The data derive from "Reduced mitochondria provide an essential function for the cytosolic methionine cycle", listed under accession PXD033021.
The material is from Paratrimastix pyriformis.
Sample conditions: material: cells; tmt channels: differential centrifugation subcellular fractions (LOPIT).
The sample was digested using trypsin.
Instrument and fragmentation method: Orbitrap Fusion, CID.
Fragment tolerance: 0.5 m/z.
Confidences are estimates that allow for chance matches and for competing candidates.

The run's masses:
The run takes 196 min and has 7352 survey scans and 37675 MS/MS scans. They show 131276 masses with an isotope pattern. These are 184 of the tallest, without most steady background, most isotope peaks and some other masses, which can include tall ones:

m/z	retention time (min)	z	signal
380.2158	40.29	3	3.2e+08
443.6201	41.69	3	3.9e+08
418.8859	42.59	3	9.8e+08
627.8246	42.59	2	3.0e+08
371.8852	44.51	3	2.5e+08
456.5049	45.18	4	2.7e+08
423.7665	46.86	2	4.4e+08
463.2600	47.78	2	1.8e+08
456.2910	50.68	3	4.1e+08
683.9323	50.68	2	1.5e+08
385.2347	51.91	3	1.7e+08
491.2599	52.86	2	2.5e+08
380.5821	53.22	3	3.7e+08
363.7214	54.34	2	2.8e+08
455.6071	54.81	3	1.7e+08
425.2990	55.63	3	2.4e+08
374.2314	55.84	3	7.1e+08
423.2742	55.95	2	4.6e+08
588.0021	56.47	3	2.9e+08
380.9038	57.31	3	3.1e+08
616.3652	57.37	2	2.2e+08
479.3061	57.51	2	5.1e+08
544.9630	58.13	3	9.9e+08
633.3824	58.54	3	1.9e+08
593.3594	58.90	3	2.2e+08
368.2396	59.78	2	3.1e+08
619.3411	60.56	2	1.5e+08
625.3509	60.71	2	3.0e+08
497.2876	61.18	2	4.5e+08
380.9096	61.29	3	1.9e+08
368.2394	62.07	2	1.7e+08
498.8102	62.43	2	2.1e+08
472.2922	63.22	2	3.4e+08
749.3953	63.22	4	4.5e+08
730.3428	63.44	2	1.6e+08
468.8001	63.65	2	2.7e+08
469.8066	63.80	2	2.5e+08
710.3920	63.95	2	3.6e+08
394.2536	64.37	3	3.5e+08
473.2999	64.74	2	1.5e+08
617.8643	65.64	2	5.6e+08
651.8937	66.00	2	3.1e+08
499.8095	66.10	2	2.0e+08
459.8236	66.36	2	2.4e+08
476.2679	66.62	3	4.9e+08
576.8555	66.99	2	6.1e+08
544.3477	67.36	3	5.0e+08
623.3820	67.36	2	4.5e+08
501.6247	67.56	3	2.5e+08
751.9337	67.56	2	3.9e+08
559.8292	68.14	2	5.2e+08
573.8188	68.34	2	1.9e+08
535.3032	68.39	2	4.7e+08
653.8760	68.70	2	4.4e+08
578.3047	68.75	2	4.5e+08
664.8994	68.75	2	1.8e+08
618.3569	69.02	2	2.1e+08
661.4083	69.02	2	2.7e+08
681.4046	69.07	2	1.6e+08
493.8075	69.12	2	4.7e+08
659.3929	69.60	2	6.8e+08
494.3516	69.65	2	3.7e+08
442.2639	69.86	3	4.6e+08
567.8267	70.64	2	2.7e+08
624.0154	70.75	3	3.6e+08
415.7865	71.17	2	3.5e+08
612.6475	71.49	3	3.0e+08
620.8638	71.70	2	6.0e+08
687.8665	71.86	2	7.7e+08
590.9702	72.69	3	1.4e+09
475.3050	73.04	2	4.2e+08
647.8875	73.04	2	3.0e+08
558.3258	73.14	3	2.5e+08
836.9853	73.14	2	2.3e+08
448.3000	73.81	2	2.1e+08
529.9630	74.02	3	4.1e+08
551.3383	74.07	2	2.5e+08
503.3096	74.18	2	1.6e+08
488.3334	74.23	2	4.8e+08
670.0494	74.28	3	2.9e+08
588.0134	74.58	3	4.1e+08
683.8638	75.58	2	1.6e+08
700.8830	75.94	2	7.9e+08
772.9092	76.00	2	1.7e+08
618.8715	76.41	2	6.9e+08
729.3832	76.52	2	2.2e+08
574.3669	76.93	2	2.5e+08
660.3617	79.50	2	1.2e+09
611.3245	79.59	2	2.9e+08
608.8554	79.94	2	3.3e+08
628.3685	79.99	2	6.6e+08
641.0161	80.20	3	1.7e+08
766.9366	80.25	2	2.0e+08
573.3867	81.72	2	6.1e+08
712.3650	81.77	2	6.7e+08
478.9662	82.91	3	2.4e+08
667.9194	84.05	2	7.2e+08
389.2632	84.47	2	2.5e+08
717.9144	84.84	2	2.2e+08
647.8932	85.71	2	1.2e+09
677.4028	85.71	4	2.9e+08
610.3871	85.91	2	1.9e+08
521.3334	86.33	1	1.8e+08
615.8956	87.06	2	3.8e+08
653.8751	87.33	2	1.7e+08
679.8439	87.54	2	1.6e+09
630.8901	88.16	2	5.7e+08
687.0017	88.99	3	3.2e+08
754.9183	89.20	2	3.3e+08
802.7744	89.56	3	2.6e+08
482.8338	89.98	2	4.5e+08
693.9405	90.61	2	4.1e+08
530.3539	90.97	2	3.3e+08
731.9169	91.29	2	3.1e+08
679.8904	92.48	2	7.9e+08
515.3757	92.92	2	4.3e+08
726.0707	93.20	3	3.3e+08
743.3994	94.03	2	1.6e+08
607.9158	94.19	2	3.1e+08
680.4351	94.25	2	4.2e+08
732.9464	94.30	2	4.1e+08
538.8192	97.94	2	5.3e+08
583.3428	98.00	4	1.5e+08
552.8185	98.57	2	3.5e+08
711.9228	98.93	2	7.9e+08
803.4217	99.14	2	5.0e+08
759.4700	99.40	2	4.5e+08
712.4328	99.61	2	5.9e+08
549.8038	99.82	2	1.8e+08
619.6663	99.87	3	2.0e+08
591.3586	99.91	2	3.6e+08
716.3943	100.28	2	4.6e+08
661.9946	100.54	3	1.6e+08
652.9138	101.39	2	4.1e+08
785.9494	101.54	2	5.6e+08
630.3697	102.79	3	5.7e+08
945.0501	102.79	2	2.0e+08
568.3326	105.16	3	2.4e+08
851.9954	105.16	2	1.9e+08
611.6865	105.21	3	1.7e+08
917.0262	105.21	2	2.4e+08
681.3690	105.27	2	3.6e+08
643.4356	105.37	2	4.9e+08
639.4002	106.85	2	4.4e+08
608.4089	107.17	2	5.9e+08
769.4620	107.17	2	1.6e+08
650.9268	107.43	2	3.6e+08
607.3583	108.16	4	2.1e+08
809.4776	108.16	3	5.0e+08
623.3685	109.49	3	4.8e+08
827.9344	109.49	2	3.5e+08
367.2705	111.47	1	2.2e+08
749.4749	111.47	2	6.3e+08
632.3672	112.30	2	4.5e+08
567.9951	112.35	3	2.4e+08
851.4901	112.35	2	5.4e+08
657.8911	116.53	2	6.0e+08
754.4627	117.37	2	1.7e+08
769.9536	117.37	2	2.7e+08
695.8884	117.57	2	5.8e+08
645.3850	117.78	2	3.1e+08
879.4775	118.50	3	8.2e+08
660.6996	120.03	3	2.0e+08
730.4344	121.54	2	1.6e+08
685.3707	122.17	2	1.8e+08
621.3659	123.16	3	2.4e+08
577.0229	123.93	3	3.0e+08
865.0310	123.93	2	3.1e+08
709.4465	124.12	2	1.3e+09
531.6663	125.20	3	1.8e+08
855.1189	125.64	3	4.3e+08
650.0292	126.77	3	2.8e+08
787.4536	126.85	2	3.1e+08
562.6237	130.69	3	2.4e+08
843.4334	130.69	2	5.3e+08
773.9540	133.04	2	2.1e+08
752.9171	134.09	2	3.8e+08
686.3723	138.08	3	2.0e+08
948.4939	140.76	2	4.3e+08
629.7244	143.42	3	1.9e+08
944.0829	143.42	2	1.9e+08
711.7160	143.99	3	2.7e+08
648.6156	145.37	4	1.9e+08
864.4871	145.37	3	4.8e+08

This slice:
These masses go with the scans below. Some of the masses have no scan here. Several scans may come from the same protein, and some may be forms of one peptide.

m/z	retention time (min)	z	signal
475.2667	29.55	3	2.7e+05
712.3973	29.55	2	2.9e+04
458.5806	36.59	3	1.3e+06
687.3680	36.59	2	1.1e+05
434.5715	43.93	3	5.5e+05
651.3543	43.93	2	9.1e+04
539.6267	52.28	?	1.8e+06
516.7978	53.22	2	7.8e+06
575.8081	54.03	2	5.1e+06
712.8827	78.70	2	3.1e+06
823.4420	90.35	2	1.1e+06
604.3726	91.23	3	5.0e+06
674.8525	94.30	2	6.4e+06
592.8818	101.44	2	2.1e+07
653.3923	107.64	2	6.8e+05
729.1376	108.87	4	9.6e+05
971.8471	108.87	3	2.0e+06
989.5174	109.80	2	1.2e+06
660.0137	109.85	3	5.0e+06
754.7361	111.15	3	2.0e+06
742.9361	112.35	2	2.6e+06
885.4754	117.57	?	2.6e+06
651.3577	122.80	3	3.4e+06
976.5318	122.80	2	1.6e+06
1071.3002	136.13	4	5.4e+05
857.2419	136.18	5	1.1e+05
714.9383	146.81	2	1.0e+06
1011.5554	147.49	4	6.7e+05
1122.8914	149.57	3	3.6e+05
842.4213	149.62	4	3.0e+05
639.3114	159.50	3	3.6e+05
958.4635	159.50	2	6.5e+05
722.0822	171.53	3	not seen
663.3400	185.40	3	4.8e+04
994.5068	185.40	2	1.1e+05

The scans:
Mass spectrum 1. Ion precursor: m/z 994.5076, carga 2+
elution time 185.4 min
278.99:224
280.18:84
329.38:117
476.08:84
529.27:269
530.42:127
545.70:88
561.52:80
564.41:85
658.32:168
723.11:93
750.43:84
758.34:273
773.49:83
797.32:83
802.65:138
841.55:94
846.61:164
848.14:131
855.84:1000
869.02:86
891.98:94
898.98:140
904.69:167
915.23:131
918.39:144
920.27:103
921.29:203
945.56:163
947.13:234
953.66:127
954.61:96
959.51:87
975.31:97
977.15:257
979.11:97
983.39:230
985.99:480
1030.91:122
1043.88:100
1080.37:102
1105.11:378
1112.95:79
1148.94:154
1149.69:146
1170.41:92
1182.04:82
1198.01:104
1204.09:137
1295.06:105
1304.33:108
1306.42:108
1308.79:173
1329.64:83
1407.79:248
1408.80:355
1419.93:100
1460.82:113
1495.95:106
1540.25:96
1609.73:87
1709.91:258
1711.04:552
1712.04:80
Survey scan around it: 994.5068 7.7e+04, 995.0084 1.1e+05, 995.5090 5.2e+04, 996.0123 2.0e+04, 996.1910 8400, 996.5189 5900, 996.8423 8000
Matches:
1. (tmt)-VSLPFFDIC(cam)VSNTPY (confidence 0.99)
From: rRNA adenine N(6)-methyltransferase (PAPYR_1682, A0ABQ8UT21)
Interpreted peaks:
278.99,y2
329.38,b1
529.27,b3
530.42,b3 isotope
773.49,b5
953.66,y8
954.61,y8 isotope
985.99,prec-H2O 2+
1308.79,b9
1407.79,b10
1709.91,b13

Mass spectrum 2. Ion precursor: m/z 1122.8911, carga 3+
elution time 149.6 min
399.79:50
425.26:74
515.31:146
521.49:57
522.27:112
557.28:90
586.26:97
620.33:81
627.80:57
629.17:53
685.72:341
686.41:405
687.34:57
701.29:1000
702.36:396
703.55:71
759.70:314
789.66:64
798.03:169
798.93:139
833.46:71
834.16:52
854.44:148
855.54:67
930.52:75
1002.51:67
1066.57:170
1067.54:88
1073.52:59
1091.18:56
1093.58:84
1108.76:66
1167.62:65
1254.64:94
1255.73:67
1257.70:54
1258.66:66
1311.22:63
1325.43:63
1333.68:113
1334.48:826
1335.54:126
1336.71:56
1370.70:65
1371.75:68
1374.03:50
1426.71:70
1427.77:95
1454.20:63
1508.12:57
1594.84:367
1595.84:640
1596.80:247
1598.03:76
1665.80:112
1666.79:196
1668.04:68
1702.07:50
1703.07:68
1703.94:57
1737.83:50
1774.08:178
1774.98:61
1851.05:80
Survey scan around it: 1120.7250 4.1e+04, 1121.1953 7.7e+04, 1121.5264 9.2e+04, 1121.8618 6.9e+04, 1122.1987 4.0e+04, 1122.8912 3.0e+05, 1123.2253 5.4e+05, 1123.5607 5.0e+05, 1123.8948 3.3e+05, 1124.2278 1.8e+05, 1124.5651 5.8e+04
Matches:
1. (tmt)-DAVADPPFSQLFLAAPAGDSTPDWQDHLR (confidence 0.99)
From: tetrahydrofolate synthase (PAPYR_1465, A0ABQ8UTY6)
Interpreted peaks:
425.26,y3
515.31,b3
522.27,y4-H2O
586.26,b4
627.80,y10 2+
685.72,y11 2+ or b11 2+
701.29,b5
702.36,b5 isotope
759.70,b12 2+
798.03,y14 2+
833.46,y15 2+
854.44,y6
855.54,y6 isotope
1066.57,y8
1067.54,y8 isotope
1167.62,y9
1254.64,y10
1255.73,y10 isotope
1257.70,b10
1333.68,y24 2+
1370.70,b11
1371.75,b11 isotope
1594.84,y14
1665.80,y15
1702.07,b14

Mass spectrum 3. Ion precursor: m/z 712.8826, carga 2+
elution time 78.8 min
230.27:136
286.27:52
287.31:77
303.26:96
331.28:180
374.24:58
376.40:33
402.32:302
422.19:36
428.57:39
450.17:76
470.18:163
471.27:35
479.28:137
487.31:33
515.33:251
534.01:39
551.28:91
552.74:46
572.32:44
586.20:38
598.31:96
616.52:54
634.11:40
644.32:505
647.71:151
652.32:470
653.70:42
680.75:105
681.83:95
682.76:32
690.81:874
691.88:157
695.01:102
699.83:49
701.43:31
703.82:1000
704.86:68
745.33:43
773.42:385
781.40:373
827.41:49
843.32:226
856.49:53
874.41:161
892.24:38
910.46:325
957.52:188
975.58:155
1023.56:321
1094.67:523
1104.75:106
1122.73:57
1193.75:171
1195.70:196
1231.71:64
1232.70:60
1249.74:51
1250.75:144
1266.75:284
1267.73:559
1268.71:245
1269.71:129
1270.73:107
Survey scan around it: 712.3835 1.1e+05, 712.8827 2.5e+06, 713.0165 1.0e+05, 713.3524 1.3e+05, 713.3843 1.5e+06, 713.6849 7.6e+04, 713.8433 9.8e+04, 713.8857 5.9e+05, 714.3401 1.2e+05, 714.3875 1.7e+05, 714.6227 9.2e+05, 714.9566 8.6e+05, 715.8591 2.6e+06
Matches:
1. (tmt)-TALEETTFAGR (confidence 0.99)
From: tetrahydrofolate synthase (PAPYR_1465, A0ABQ8UTY6)
Interpreted peaks:
286.27,y3-NH3
303.26,y3 or a1
331.28,b1
374.24,a2
402.32,b2
450.17,y4
487.31,a3
515.33,b3
551.28,y5
616.52,a4
644.32,b4
652.32,y6
703.82,prec-H2O 2+
773.42,b5
781.40,y7
856.49,b6-H2O
874.41,b6
910.46,y8
957.52,b7-H2O
975.58,b7
1023.56,y9
1094.67,y10
1122.73,b8
1193.75,b9
1250.75,b10

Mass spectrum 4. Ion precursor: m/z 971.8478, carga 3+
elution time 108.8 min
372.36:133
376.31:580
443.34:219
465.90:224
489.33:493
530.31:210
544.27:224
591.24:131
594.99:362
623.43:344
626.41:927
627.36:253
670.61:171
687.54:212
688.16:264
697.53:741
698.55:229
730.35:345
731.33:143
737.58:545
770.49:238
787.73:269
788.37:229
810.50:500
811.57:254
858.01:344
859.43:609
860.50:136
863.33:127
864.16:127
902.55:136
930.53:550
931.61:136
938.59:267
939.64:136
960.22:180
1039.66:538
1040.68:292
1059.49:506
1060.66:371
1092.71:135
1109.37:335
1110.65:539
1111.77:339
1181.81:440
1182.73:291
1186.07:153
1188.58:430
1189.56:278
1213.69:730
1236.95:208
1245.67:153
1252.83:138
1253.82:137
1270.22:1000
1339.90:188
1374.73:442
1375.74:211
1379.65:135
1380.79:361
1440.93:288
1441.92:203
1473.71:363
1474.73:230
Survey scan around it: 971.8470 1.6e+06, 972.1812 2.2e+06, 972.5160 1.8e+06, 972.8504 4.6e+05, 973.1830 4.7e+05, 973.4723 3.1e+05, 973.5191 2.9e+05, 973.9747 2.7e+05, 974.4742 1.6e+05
Matches:
1. (tmt)-AAATGEEAEEGEVTSAAATQLAHLK(tmt) (confidence 0.99)
From: U3 small nucleolar RNA-associated protein 13 (PAPYR_5919, A0ABQ8UGI1)
Interpreted peaks:
372.36,b2
376.31,y1
443.34,b3
465.90,b8 2+
489.33,y2
530.31,b9 2+
544.27,b4
626.41,y3
627.36,y3 isotope
670.61,y11 2+
688.16,b12 2+
697.53,y4
698.55,y4 isotope
730.35,b6
731.33,b6 isotope
737.58,b13 2+
770.49,y13 2+
788.37,b14 2+
810.50,y5
811.57,y5 isotope
858.01,b16-H2O 2+
859.43,b7
860.50,b7 isotope
863.33,y15 2+
902.55,b17 2+
930.53,b8
931.61,b8 isotope
938.59,y6
939.64,y6 isotope
1039.66,y7
1040.68,y7 isotope
1059.49,b9
1060.66,b9 isotope
1092.71,y19 2+ or y8-H2O
1109.37,b21 2+
1110.65,y8
1111.77,y8 isotope
1181.81,y9
1182.73,y9 isotope
1186.07,y21 2+
1188.58,b10
1189.56,b10 isotope
1245.67,b11
1252.83,y10
1253.82,y10 isotope
1339.90,y11
1374.73,b12
1375.74,b12 isotope
1440.93,y12
1441.92,y12 isotope
1473.71,b13
1474.73,b13 isotope

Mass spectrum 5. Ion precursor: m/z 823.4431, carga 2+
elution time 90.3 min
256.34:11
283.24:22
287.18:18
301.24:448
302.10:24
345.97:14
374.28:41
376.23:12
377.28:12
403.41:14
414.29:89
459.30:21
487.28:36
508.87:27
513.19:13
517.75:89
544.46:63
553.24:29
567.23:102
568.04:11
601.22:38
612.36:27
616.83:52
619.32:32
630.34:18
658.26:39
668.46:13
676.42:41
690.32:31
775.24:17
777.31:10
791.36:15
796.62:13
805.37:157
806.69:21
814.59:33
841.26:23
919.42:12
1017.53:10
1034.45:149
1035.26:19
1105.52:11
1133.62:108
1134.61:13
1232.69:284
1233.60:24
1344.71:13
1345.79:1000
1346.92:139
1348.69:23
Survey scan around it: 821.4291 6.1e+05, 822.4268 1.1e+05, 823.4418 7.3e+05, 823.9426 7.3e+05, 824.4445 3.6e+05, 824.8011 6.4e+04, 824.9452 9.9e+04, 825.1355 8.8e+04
Matches: unknown

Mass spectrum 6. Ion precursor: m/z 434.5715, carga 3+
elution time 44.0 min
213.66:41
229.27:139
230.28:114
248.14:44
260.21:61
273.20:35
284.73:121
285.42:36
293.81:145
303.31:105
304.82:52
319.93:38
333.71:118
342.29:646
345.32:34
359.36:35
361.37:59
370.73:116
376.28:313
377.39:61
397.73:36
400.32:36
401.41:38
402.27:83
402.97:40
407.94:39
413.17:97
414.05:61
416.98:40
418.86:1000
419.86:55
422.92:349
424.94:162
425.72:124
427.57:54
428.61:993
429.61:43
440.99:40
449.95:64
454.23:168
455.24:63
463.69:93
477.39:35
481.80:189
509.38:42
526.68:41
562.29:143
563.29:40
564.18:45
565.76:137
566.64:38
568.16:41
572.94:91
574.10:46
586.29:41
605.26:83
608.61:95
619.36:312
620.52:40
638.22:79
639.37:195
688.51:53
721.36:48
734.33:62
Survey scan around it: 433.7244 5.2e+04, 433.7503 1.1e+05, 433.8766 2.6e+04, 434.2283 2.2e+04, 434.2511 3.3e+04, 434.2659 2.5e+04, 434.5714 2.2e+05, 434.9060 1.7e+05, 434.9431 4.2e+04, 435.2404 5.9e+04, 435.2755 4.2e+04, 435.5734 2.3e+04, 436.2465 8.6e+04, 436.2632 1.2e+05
Matches:
1. (tmt)-SHNN(deam)GWK(tmt) (confidence 0.95)
From: U1-C C2H2-type zinc finger domain-containing protein (PAPYR_3981, A0ABQ8UQD5)
Interpreted peaks:
284.73,b3 2+
342.29,b4 2+
370.73,b5 2+
376.28,y1
377.39,y1 isotope
424.94,y5 2+
428.61,prec-H2O 3+
454.23,b2
455.24,b2 isotope
463.69,b6 2+
562.29,y2
563.29,y2 isotope
568.16,b3
619.36,y3
620.52,y3 isotope
734.33,y4

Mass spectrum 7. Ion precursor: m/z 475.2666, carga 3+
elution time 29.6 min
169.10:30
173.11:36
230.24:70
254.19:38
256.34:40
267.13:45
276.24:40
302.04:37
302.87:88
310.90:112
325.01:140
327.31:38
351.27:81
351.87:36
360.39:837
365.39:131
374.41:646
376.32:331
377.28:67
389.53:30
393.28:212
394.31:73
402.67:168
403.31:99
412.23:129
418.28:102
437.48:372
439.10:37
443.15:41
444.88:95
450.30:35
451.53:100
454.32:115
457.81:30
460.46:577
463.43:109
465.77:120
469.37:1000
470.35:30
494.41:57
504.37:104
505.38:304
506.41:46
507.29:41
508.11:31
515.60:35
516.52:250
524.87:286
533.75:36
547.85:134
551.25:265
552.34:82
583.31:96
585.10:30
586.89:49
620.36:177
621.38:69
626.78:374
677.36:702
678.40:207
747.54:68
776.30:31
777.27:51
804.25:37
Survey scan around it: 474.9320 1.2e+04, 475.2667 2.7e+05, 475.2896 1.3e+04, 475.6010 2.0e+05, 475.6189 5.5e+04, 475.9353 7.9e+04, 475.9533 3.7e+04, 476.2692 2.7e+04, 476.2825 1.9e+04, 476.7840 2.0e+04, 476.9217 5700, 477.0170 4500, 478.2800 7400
Matches:
1. (tmt)-ALFGEGDEK(tmt) (confidence 0.95)
From: Uncharacterized protein (PAPYR_1139, A0ABQ8UTN6)
Interpreted peaks:
310.90,y3 2+
365.39,b5-H2O 2+
374.41,b5 2+
376.32,y1
377.28,y1 isotope
402.67,b6 2+
451.53,b7-H2O 2+
460.46,b7 2+
469.37,prec-H2O 3+
505.38,y2
506.41,y2 isotope
524.87,b8 2+
620.36,y3
621.38,y3 isotope
677.36,y4
678.40,y4 isotope
747.54,b5

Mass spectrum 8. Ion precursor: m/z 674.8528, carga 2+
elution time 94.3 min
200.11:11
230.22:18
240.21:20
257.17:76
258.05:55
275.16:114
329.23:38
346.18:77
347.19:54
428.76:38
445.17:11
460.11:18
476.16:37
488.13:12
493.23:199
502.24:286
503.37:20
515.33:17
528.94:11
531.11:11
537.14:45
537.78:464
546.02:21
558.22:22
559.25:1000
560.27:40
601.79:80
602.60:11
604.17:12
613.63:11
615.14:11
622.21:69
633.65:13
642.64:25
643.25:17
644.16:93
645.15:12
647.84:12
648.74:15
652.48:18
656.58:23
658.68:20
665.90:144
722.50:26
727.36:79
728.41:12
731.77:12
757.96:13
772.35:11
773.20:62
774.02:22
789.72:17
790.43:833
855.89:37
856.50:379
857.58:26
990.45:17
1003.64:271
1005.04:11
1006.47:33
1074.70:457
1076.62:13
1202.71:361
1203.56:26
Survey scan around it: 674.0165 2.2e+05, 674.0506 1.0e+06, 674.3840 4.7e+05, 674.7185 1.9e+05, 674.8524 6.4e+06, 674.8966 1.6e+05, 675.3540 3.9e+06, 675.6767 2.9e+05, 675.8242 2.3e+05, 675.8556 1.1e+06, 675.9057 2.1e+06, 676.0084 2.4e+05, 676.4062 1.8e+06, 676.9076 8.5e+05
Matches:
1. (tmt)-ETVPAEFAQQ (confidence 0.99)
From: C2H2-type domain-containing protein (PAPYR_5330, A0ABQ8UK60)
Interpreted peaks:
257.17,y2-H2O
275.16,y2
329.23,y3-NH3
346.18,y3
476.16,y4-NH3
493.23,y4
559.25,b3
560.27,b3 isotope
622.21,y5
656.58,b4
665.90,prec-H2O 2+
727.36,b5
728.41,b5 isotope
790.43,y7
856.50,b6
857.58,b6 isotope
1003.64,b7
1074.70,b8
1202.71,b9
1203.56,b9 isotope

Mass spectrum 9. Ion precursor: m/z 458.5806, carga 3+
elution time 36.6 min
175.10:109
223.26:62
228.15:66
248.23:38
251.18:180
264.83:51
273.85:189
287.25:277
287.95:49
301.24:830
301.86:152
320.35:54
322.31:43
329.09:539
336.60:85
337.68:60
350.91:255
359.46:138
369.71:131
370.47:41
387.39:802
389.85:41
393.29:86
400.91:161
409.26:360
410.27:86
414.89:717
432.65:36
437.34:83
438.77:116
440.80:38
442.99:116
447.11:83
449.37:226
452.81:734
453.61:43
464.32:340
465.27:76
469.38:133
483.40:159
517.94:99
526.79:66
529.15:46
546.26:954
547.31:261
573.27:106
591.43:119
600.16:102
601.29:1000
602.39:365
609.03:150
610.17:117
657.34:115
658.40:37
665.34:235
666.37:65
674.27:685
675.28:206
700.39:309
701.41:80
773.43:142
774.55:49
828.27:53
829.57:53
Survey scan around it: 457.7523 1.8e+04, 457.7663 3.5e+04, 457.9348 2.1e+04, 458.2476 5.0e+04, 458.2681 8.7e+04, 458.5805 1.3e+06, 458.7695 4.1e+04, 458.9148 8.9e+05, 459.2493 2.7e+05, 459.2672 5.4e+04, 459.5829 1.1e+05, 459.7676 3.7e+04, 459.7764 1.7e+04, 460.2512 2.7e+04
Matches:
1. (tmt)-YAHVQHSFR (confidence 0.99)
From: Eukaryotic translation initiation factor 3 subunit D (PAPYR_12532, A0ABQ8U1R2)
Interpreted peaks:
175.10,y1
273.85,y4 2+
301.24,b3 2+
350.91,b4 2+
387.39,y6 2+
393.29,b1
409.26,y3
410.27,y3 isotope
414.89,b5 2+
452.81,prec-H2O 3+
464.32,b2
465.27,b2 isotope
483.40,b6 2+
517.94,b7-H2O 2+
526.79,b7 2+
546.26,y4
547.31,y4 isotope
573.27,a3
591.43,b8-H2O 2+
600.16,b8 2+
601.29,b3
602.39,b3 isotope
657.34,y5-NH3
658.40,y5-NH3 isotope
674.27,y5
675.28,y5 isotope
700.39,b4
701.41,b4 isotope
773.43,y6
774.55,y6 isotope

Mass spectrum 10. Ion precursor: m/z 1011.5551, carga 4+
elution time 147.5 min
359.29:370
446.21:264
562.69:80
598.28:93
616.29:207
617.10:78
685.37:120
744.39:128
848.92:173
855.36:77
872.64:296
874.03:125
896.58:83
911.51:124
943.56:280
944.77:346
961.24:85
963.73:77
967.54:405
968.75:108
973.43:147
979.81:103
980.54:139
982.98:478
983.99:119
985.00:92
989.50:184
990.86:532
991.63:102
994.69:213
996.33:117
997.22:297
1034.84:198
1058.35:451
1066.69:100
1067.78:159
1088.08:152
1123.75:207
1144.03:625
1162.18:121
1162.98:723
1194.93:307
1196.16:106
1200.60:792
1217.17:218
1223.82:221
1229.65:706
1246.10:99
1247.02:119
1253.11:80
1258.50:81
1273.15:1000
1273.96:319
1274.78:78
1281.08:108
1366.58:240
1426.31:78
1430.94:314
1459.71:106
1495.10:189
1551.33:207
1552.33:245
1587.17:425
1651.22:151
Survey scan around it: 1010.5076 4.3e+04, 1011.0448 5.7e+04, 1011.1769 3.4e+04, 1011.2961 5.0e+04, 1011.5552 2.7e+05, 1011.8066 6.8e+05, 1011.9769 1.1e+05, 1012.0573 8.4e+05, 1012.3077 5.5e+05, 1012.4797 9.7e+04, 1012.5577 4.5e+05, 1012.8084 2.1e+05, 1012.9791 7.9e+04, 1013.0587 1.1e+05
Matches:
1. (tmt)-ALVATPNAVGAPAEDK(tmt)PLADAIWEGALAQQGLSSPR (confidence 0.90)
From: PH domain-containing protein (PAPYR_9573, A0ABQ8UC73)
Interpreted peaks:
359.29,y3
446.21,y4
562.69,b10 2+
616.29,y6
617.10,y6 isotope
685.37,b5
744.39,y7
855.36,y8-NH3
872.64,y8
896.58,b7
943.56,y9
967.54,b8
982.98,b16 2+
1066.69,b9
1088.08,b18 2+ or y30 3+
1123.75,b10
1194.93,b11
1273.15,b22 2+
1551.33,b27 2+

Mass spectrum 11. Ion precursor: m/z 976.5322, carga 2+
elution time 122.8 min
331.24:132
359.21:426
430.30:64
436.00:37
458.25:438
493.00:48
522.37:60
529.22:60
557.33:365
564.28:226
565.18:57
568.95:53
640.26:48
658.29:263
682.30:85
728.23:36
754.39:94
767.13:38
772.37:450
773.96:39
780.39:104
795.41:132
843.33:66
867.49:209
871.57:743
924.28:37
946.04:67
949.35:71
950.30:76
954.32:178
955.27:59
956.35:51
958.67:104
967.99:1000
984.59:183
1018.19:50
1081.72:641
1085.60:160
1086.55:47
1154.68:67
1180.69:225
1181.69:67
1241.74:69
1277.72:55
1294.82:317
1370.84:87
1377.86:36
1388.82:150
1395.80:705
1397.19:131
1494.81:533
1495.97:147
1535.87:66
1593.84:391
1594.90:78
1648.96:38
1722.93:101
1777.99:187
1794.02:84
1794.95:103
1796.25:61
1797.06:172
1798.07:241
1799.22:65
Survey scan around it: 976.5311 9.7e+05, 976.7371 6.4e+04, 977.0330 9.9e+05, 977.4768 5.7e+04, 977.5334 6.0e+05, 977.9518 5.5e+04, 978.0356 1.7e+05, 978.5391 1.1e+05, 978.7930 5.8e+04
Matches:
1. (tmt)-EVVTNVLTSSEFIER (confidence 0.99)
From: rRNA adenine N(6)-methyltransferase (PAPYR_1682, A0ABQ8UT21)
Interpreted peaks:
331.24,a1
359.21,b1
430.30,a2
458.25,b2
529.22,a3
557.33,b3
564.28,y4
565.18,y4 isotope
640.26,b4-H2O
658.29,b4
754.39,b5-H2O
772.37,b5
780.39,y6
843.33,a6
867.49,y7
871.57,b6
967.99,prec-H2O 2+
984.59,b7
1081.72,y9
1085.60,b8
1086.55,b8 isotope
1154.68,b9-H2O
1180.69,y10
1181.69,y10 isotope
1241.74,b10-H2O
1277.72,y11-NH3
1294.82,y11
1370.84,b11-H2O
1377.86,y12-H2O
1388.82,b11
1395.80,y12
1494.81,y13
1495.97,y13 isotope
1535.87,b12
1593.84,y14
1594.90,y14 isotope
1648.96,b13
1777.99,b14

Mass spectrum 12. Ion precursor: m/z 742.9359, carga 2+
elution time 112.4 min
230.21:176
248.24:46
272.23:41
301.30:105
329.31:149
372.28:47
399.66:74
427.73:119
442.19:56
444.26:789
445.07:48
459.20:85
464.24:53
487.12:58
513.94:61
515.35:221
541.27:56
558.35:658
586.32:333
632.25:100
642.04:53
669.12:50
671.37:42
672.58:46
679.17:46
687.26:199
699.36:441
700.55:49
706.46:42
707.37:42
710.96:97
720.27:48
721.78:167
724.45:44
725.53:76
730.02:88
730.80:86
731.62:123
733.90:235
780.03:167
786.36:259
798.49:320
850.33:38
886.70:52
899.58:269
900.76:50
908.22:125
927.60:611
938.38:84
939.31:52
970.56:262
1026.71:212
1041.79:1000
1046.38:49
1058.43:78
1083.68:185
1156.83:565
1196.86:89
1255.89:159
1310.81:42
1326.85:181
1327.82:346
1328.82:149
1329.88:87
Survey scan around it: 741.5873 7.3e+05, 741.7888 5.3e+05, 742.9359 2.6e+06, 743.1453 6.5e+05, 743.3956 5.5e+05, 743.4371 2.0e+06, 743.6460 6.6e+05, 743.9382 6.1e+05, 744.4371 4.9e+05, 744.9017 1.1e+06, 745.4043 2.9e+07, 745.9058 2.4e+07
Matches:
1. (tmt)-VDAAIVEVGIGGR (confidence 0.99)
From: tetrahydrofolate synthase (PAPYR_1465, A0ABQ8UTY6)
Interpreted peaks:
272.23,y3-NH3
301.30,a1
329.31,b1
442.19,y5-NH3
444.26,b2
445.07,b2 isotope
459.20,y5
515.35,b3
541.27,y6-NH3
558.35,y6
586.32,b4
671.37,a5
699.36,b5
700.55,b5 isotope
733.90,prec-H2O 2+
786.36,y8
798.49,b6
899.58,y9
900.76,y9 isotope
927.60,b7
970.56,y10
1026.71,b8
1041.79,y11
1083.68,b9
1156.83,y12
1196.86,b10
1310.81,b12

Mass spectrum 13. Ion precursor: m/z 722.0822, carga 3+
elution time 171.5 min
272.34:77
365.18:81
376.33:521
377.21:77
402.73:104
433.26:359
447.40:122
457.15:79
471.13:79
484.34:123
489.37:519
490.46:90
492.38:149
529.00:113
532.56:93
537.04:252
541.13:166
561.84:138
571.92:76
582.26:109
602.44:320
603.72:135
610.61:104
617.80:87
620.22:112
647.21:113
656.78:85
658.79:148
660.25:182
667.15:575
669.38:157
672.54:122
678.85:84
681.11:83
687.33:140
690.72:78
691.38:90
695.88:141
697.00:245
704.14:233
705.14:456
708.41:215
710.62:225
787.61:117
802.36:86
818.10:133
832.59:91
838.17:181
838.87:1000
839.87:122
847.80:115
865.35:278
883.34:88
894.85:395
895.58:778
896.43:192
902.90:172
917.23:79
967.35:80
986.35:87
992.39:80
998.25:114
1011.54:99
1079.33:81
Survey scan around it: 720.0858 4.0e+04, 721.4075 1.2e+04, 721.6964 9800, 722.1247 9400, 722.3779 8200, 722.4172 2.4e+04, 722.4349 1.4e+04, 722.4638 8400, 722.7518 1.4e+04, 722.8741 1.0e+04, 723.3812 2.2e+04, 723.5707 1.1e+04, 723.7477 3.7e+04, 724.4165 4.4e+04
Matches: unknown

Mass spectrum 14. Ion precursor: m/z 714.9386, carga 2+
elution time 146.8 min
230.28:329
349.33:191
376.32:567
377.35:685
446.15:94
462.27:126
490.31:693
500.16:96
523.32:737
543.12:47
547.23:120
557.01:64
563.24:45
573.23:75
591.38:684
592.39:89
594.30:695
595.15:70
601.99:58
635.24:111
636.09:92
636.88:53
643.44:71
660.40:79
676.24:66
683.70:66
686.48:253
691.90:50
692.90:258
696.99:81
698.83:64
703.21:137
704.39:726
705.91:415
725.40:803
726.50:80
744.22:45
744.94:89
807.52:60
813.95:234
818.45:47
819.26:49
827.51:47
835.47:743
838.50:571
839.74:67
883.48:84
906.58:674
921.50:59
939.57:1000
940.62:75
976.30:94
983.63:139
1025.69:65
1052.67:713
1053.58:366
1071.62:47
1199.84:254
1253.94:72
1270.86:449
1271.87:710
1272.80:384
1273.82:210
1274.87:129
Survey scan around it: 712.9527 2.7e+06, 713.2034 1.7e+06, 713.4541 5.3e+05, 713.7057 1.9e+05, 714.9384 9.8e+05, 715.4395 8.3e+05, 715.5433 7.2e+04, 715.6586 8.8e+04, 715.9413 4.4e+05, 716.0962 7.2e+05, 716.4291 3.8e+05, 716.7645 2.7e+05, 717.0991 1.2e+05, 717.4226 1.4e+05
Matches:
1. (tmt)-FLTLMAFK(tmt) (confidence 0.99)
From: tetrahydrofolate synthase (PAPYR_1465, A0ABQ8UTY6)
Interpreted peaks:
349.33,a1
376.32,y1
377.35,b1
462.27,a2
490.31,b2
523.32,y2
563.24,a3
573.23,b3-H2O
591.38,b3
592.39,b3 isotope
594.30,y3
595.15,y3 isotope
686.48,b4-H2O
704.39,b4
705.91,prec-H2O 2+
725.40,y4
726.50,y4 isotope
807.52,a5
818.45,b5-NH3
835.47,b5
838.50,y5
906.58,b6
921.50,y6-H2O
939.57,y6
940.62,y6 isotope
1025.69,a7
1052.67,y7

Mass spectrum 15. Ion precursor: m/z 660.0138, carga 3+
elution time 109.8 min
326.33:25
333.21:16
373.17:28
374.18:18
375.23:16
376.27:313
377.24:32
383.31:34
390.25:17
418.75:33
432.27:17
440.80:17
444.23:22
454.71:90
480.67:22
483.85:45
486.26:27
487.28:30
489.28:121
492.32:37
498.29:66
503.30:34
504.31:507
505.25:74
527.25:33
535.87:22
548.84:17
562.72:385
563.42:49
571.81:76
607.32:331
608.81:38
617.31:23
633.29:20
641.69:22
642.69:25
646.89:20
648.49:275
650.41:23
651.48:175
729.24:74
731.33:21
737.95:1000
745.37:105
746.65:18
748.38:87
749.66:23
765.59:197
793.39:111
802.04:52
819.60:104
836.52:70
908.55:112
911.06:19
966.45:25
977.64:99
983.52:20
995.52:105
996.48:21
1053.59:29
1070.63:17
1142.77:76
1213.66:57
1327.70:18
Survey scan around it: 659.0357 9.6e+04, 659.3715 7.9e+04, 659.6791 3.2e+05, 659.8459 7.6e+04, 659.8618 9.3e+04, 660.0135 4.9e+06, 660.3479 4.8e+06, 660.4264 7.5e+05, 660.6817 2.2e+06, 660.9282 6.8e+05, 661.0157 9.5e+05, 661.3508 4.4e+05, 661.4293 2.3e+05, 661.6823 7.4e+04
Matches:
1. (tmt)-C(cam)LNQYSFANFQK(tmt) (confidence 0.99)
From: Eukaryotic translation initiation factor 3 subunit D (PAPYR_12532, A0ABQ8U1R2)
Interpreted peaks:
326.33,y3 2+
376.27,y1
377.24,y1 isotope
383.31,y4 2+
390.25,b1
418.75,y5 2+
454.71,b5 2+
487.28,y2-NH3
489.28,b6-H2O 2+
492.32,y6 2+
498.29,b6 2+
503.30,b2
504.31,y2
505.25,y2 isotope
535.87,y7 2+
562.72,b7-H2O 2+
571.81,b7 2+
607.32,b8 2+
651.48,y3
737.95,b10 2+
745.37,b4
748.38,y4-NH3
765.59,y4
802.04,b11 2+
819.60,y5-NH3
836.52,y5
908.55,b5
977.64,b6-H2O
983.52,y6
995.52,b6
996.48,b6 isotope
1053.59,y7-NH3
1070.63,y7
1142.77,b7
1213.66,b8
1327.70,b9

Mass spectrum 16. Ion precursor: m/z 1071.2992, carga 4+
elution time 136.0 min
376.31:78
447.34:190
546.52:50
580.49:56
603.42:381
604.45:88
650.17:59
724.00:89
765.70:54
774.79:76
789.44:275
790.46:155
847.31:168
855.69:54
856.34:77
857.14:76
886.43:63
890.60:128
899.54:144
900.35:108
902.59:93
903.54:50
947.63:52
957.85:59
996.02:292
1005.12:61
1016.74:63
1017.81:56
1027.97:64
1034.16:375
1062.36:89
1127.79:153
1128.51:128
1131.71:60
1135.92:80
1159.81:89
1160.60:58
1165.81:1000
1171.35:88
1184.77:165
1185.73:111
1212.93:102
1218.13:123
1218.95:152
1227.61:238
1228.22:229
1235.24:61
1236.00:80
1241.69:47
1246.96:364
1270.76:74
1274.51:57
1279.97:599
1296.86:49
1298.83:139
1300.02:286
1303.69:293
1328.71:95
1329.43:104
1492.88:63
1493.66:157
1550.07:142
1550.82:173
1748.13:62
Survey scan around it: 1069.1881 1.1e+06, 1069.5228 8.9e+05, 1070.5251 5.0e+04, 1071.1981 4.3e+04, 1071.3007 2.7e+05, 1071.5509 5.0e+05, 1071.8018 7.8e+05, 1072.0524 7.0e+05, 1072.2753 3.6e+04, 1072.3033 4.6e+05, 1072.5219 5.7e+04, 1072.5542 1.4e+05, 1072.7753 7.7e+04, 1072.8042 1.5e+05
Matches:
1. (tmt)-ENTHHVVLGTETYSPLDFAQQC(cam)NINPANLWGVAK(tmt) (confidence 0.99)
From: Eukaryotic translation initiation factor 3 subunit D (PAPYR_12532, A0ABQ8U1R2)
Interpreted peaks:
376.31,y1
447.34,y2
546.52,y3
580.49,b8 2+
603.42,y4
604.45,y4 isotope
724.00,b11 2+
789.44,y5
790.46,y5 isotope
899.54,b14 2+
902.59,y6
903.54,y6 isotope
947.63,b6
1016.74,y7
1062.36,b17 2+
1127.79,b28 3+
1131.71,a8
1159.81,b8
1171.35,b19 2+
1184.77,y9
1185.73,y9 isotope
1227.61,b30 3+
1235.24,b20 2+
1270.76,y32 3+
1298.83,y10
1492.88,b24 2+
1550.07,b25 2+

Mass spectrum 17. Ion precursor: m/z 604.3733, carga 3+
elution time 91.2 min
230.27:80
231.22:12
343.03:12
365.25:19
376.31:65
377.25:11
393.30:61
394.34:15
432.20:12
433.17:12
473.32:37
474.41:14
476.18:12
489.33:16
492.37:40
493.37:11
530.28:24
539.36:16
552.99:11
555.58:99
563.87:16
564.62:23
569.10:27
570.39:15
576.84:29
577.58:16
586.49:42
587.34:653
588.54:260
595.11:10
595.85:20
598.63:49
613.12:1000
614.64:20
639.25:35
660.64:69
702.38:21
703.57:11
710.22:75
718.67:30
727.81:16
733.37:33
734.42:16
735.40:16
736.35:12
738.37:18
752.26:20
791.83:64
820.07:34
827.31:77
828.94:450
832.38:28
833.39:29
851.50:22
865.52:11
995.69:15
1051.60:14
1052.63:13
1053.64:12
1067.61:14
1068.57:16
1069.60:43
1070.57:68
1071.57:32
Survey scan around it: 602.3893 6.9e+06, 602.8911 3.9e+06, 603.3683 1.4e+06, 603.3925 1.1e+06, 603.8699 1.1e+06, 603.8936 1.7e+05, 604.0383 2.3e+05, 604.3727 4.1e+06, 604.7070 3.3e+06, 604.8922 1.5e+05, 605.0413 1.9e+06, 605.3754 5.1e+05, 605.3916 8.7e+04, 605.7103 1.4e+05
Matches:
1. (tmt)-YVFLK(tmt)DPNK(tmt) (confidence 0.99)
From: Eukaryotic translation initiation factor 3 subunit D (PAPYR_12532, A0ABQ8U1R2)
Interpreted peaks:
376.31,y1
377.25,y1 isotope
393.30,b1
394.34,b1 isotope
473.32,y2-NH3
474.41,y2-NH3 isotope
492.37,b2
493.37,b2 isotope
530.28,y5 2+
555.58,b5 2+
587.34,y3
588.54,y3 isotope
613.12,b6 2+
639.25,b3
660.64,y7 2+
702.38,y4
703.57,y4 isotope
718.67,b8 2+

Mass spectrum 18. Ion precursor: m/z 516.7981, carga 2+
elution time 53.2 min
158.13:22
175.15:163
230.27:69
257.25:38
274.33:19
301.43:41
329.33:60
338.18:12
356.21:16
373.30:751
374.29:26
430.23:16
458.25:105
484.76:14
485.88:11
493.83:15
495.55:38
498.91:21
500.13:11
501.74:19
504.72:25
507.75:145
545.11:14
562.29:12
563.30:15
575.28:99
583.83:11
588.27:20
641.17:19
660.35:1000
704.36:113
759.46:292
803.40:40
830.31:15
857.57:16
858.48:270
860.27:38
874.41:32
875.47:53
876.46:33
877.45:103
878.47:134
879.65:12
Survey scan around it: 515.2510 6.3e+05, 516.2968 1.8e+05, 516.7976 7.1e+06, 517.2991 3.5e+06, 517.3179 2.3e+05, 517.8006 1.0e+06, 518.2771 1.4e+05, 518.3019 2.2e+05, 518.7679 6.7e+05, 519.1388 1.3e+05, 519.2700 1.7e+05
Matches:
1. (tmt)-VESDVVR (confidence 0.99)
From: rRNA adenine N(6)-methyltransferase (PAPYR_1682, A0ABQ8UT21)
Interpreted peaks:
158.13,y1-NH3
175.15,y1
257.25,y2-NH3
329.33,b1
373.30,y3
374.29,y3 isotope
458.25,b2
507.75,prec-H2O 2+
575.28,y5
660.35,b4
704.36,y6
759.46,b5
858.48,b6

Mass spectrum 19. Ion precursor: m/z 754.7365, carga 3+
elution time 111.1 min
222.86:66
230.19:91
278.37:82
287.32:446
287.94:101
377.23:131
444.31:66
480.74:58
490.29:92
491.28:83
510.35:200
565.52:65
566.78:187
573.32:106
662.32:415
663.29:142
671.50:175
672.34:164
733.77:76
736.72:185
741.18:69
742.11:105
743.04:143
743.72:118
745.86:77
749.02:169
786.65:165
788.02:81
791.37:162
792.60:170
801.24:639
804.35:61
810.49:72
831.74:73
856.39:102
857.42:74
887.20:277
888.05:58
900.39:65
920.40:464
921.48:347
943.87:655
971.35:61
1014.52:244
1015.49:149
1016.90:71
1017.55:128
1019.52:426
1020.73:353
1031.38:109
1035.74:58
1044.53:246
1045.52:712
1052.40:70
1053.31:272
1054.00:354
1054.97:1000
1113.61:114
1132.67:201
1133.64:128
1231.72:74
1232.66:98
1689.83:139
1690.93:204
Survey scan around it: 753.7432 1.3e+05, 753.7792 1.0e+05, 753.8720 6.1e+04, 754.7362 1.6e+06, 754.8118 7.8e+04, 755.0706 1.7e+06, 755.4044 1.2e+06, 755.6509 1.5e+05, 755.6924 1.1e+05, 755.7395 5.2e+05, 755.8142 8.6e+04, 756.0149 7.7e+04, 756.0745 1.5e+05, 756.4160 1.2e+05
Matches:
1. (tmt)-FIGDEEVLVASNADELRR (confidence 0.99)
From: U3 small nucleolar RNA-associated protein 13 (PAPYR_5919, A0ABQ8UGI1)
Interpreted peaks:
222.86,y3 2+
287.32,y4 2+
377.23,b1
444.31,y3
480.74,y8 2+
490.29,b2
510.35,b7 2+
566.78,b8 2+ or y15-H2O 3+
573.32,y4
662.32,b4
663.29,b4 isotope
736.72,y13 2+
749.02,prec-H2O 3+
788.02,b13 2+
791.37,b5
801.24,y14 2+
856.39,y7-NH3
887.20,y16 2+
920.40,b6
921.48,b6 isotope
943.87,y17 2+
1014.52,y9-NH3
1015.49,y9-NH3 isotope
1019.52,b7
1031.38,y9
1035.74,b17-H2O 2+
1044.53,b17 2+
1113.61,y10-NH3
1132.67,b8
1133.64,b8 isotope
1231.72,b9
1689.83,b14

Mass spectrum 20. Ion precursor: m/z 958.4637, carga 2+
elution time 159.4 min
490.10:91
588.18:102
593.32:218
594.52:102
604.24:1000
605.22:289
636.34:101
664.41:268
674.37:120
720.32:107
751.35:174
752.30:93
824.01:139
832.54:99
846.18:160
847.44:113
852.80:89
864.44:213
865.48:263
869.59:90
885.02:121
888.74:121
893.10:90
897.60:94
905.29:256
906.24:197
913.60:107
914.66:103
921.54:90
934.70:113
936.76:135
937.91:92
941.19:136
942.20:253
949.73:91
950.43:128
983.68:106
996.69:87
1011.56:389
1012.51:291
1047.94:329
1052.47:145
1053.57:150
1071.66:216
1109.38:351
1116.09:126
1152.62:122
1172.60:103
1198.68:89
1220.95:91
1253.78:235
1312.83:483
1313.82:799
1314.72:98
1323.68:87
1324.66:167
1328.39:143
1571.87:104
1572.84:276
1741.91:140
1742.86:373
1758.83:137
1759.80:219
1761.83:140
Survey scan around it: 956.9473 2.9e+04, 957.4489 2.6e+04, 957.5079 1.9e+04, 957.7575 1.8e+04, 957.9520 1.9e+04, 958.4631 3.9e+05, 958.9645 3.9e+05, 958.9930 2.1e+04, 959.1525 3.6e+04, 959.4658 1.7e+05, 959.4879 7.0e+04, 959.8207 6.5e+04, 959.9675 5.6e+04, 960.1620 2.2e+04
Matches:
1. (tmt)-DTFASLFWDQWDR (confidence 0.99)
From: tetrahydrofolate synthase (PAPYR_1465, A0ABQ8UTY6)
Interpreted peaks:
593.32,b3
594.52,b3 isotope
604.24,y4
605.22,y4 isotope
636.34,a4
664.41,b4
751.35,b5
752.30,b5 isotope
864.44,b6
905.29,y6
949.73,prec-H2O 2+
1011.56,b7
1012.51,b7 isotope
1052.47,y7
1312.83,b9
1323.68,y10
1571.87,y12
1741.91,b12

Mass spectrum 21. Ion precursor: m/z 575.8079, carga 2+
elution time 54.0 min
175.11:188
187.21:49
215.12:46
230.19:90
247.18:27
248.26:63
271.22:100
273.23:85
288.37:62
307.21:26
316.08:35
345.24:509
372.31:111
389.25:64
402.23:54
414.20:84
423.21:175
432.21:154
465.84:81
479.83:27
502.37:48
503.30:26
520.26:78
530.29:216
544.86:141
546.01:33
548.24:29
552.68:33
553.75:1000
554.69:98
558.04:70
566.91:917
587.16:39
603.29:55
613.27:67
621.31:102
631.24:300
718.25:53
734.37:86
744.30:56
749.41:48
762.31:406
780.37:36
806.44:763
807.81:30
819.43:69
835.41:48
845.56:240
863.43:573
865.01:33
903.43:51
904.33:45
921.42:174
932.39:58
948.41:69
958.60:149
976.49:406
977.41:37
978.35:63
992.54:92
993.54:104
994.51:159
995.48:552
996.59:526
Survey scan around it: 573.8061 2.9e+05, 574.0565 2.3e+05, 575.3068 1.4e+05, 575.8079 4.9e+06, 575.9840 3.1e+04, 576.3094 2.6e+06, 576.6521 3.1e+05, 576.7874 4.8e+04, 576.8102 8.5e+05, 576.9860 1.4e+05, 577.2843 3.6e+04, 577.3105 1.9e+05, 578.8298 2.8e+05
Matches:
1. (tmt)-DGQTMTLR (confidence 0.99)
From: Eukaryotic translation initiation factor 3 subunit D (PAPYR_12532, A0ABQ8U1R2)
Interpreted peaks:
175.11,y1
271.22,y2-NH3
345.24,b1
372.31,y3-NH3
389.25,y3
402.23,b2
520.26,y4
530.29,b3
566.91,prec-H2O 2+
613.27,b4-H2O
621.31,y5
631.24,b4
734.37,a5
744.30,b5-H2O
749.41,y6
762.31,b5
806.44,y7
835.41,a6
863.43,b6
976.49,b7
977.41,b7 isotope

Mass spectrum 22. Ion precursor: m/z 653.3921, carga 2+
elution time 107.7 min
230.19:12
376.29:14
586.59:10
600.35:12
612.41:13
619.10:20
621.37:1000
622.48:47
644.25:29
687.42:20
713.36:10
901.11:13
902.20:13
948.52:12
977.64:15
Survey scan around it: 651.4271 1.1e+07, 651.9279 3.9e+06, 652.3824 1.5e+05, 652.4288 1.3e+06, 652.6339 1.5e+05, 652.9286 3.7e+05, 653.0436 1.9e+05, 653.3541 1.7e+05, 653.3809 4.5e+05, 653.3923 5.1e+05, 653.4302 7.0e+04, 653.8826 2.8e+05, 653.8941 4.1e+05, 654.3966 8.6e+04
Matches:
1. (tmt)-VLSALM(ox)ISAR (confidence 0.90)
From: Eukaryotic translation initiation factor 3 subunit D (PAPYR_12532, A0ABQ8U1R2)
Interpreted peaks:
644.25,prec-H2O 2+

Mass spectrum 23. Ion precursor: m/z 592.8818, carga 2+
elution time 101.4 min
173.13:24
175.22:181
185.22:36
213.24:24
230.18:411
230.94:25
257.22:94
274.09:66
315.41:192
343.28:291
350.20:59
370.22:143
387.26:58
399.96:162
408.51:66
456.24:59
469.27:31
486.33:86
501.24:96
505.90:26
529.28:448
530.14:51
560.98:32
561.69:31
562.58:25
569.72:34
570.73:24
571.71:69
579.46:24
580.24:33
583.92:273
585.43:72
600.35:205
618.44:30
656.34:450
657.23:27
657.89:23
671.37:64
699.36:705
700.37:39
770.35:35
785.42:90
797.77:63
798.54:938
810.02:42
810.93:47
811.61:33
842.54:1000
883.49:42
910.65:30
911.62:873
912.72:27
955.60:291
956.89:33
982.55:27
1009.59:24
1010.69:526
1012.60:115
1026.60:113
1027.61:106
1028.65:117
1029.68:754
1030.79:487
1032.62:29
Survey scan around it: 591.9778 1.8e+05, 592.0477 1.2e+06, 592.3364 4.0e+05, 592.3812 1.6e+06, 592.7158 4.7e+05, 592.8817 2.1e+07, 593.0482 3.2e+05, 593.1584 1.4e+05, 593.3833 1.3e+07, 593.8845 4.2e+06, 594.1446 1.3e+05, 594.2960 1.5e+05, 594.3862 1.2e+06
Matches:
1. (tmt)-LGEAVVLVR (confidence 0.99)
From: Eukaryotic translation initiation factor 3 subunit D (PAPYR_12532, A0ABQ8U1R2)
Interpreted peaks:
175.22,y1
257.22,y2-NH3
274.09,y2
315.41,a1
343.28,b1
370.22,y3-NH3
387.26,y3
469.27,y4-NH3
486.33,y4
501.24,a3
529.28,b3
530.14,b3 isotope
583.92,prec-H2O 2+
585.43,y5
600.35,b4
656.34,y6
657.23,y6 isotope
699.36,b5
700.37,b5 isotope
785.42,y7
798.54,b6
842.54,y8
911.62,b7
912.72,b7 isotope
1010.69,b8

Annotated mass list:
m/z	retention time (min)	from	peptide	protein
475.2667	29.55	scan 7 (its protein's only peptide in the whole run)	(tmt)-ALFGEGDEK(tmt)	Uncharacterized protein (A0ABQ8UTN6) (rests on one peptide)
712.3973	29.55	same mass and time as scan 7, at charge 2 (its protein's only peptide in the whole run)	(tmt)-ALFGEGDEK(tmt)	Uncharacterized protein (A0ABQ8UTN6) (rests on one peptide)
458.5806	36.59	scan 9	(tmt)-YAHVQHSFR	Eukaryotic translation initiation factor 3 subunit D (A0ABQ8U1R2)
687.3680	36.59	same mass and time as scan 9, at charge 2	(tmt)-YAHVQHSFR	Eukaryotic translation initiation factor 3 subunit D (A0ABQ8U1R2)
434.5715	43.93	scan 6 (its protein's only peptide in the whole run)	(tmt)-SHNN(deam)GWK(tmt)	U1-C C2H2-type zinc finger domain-containing protein (A0ABQ8UQD5) (rests on one peptide)
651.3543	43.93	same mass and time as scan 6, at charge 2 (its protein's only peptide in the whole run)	(tmt)-SHNN(deam)GWK(tmt)	U1-C C2H2-type zinc finger domain-containing protein (A0ABQ8UQD5) (rests on one peptide)
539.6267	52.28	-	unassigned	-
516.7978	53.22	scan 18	(tmt)-VESDVVR	rRNA adenine N(6)-methyltransferase (A0ABQ8UT21)
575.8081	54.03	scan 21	(tmt)-DGQTMTLR	Eukaryotic translation initiation factor 3 subunit D (A0ABQ8U1R2)
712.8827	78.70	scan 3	(tmt)-TALEETTFAGR	tetrahydrofolate synthase (A0ABQ8UTY6)
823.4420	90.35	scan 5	unassigned	-
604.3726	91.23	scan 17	(tmt)-YVFLK(tmt)DPNK(tmt)	Eukaryotic translation initiation factor 3 subunit D (A0ABQ8U1R2)
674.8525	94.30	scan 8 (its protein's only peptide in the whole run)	(tmt)-ETVPAEFAQQ	C2H2-type domain-containing protein (A0ABQ8UK60) (rests on one peptide)
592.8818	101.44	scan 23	(tmt)-LGEAVVLVR	Eukaryotic translation initiation factor 3 subunit D (A0ABQ8U1R2)
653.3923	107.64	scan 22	(tmt)-VLSALM(ox)ISAR	Eukaryotic translation initiation factor 3 subunit D (A0ABQ8U1R2)
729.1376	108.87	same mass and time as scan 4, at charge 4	(tmt)-AAATGEEAEEGEVTSAAATQLAHLK(tmt)	U3 small nucleolar RNA-associated protein 13 (A0ABQ8UGI1)
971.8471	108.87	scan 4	(tmt)-AAATGEEAEEGEVTSAAATQLAHLK(tmt)	U3 small nucleolar RNA-associated protein 13 (A0ABQ8UGI1)
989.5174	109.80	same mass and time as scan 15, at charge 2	(tmt)-C(cam)LNQYSFANFQK(tmt)	Eukaryotic translation initiation factor 3 subunit D (A0ABQ8U1R2)
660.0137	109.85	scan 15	(tmt)-C(cam)LNQYSFANFQK(tmt)	Eukaryotic translation initiation factor 3 subunit D (A0ABQ8U1R2)
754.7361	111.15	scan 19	(tmt)-FIGDEEVLVASNADELRR	U3 small nucleolar RNA-associated protein 13 (A0ABQ8UGI1)
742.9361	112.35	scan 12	(tmt)-VDAAIVEVGIGGR	tetrahydrofolate synthase (A0ABQ8UTY6)
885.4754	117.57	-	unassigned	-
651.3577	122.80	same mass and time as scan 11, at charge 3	(tmt)-EVVTNVLTSSEFIER	rRNA adenine N(6)-methyltransferase (A0ABQ8UT21)
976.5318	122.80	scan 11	(tmt)-EVVTNVLTSSEFIER	rRNA adenine N(6)-methyltransferase (A0ABQ8UT21)
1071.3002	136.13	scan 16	(tmt)-ENTHHVVLGTETYSPLDFAQQC(cam)NINPANLWGVAK(tmt)	Eukaryotic translation initiation factor 3 subunit D (A0ABQ8U1R2)
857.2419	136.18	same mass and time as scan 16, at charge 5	(tmt)-ENTHHVVLGTETYSPLDFAQQC(cam)NINPANLWGVAK(tmt)	Eukaryotic translation initiation factor 3 subunit D (A0ABQ8U1R2)
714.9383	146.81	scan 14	(tmt)-FLTLMAFK(tmt)	tetrahydrofolate synthase (A0ABQ8UTY6)
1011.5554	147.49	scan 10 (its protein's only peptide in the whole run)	(tmt)-ALVATPNAVGAPAEDK(tmt)PLADAIWEGALAQQGLSSPR	PH domain-containing protein (A0ABQ8UC73) (rests on one peptide)
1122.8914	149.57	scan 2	(tmt)-DAVADPPFSQLFLAAPAGDSTPDWQDHLR	tetrahydrofolate synthase (A0ABQ8UTY6)
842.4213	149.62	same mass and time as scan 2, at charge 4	(tmt)-DAVADPPFSQLFLAAPAGDSTPDWQDHLR	tetrahydrofolate synthase (A0ABQ8UTY6)
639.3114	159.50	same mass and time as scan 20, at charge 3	(tmt)-DTFASLFWDQWDR	tetrahydrofolate synthase (A0ABQ8UTY6)
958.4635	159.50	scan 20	(tmt)-DTFASLFWDQWDR	tetrahydrofolate synthase (A0ABQ8UTY6)
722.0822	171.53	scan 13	unassigned	-
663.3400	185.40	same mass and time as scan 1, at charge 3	(tmt)-VSLPFFDIC(cam)VSNTPY	rRNA adenine N(6)-methyltransferase (A0ABQ8UT21)
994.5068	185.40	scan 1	(tmt)-VSLPFFDIC(cam)VSNTPY	rRNA adenine N(6)-methyltransferase (A0ABQ8UT21)

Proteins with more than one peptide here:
- Scans 1, 11 and 18: 3 peptides of rRNA adenine N(6)-methyltransferase (PAPYR_1682, A0ABQ8UT21). These scans cover residues 106-120, 191-197 and 264-278 of its 303 residues.
- Scans 2, 3, 12, 14 and 20: 5 peptides of tetrahydrofolate synthase (PAPYR_1465, A0ABQ8UTY6). These scans cover residues 107-119, 135-142, 149-161, 405-415 and 495-523 of its 601 residues.
- Scans 4 and 19: 2 peptides of U3 small nucleolar RNA-associated protein 13 (PAPYR_5919, A0ABQ8UGI1). These scans cover residues 392-409 and 548-572 of its 1188 residues.
- Scans 9, 15, 16, 17, 21, 22 and 23: 7 peptides of Eukaryotic translation initiation factor 3 subunit D (PAPYR_12532, A0ABQ8U1R2). These scans cover residues 114-122, 158-169, 247-256, 358-366, 376-383, 444-477 and 491-499 of its 531 residues.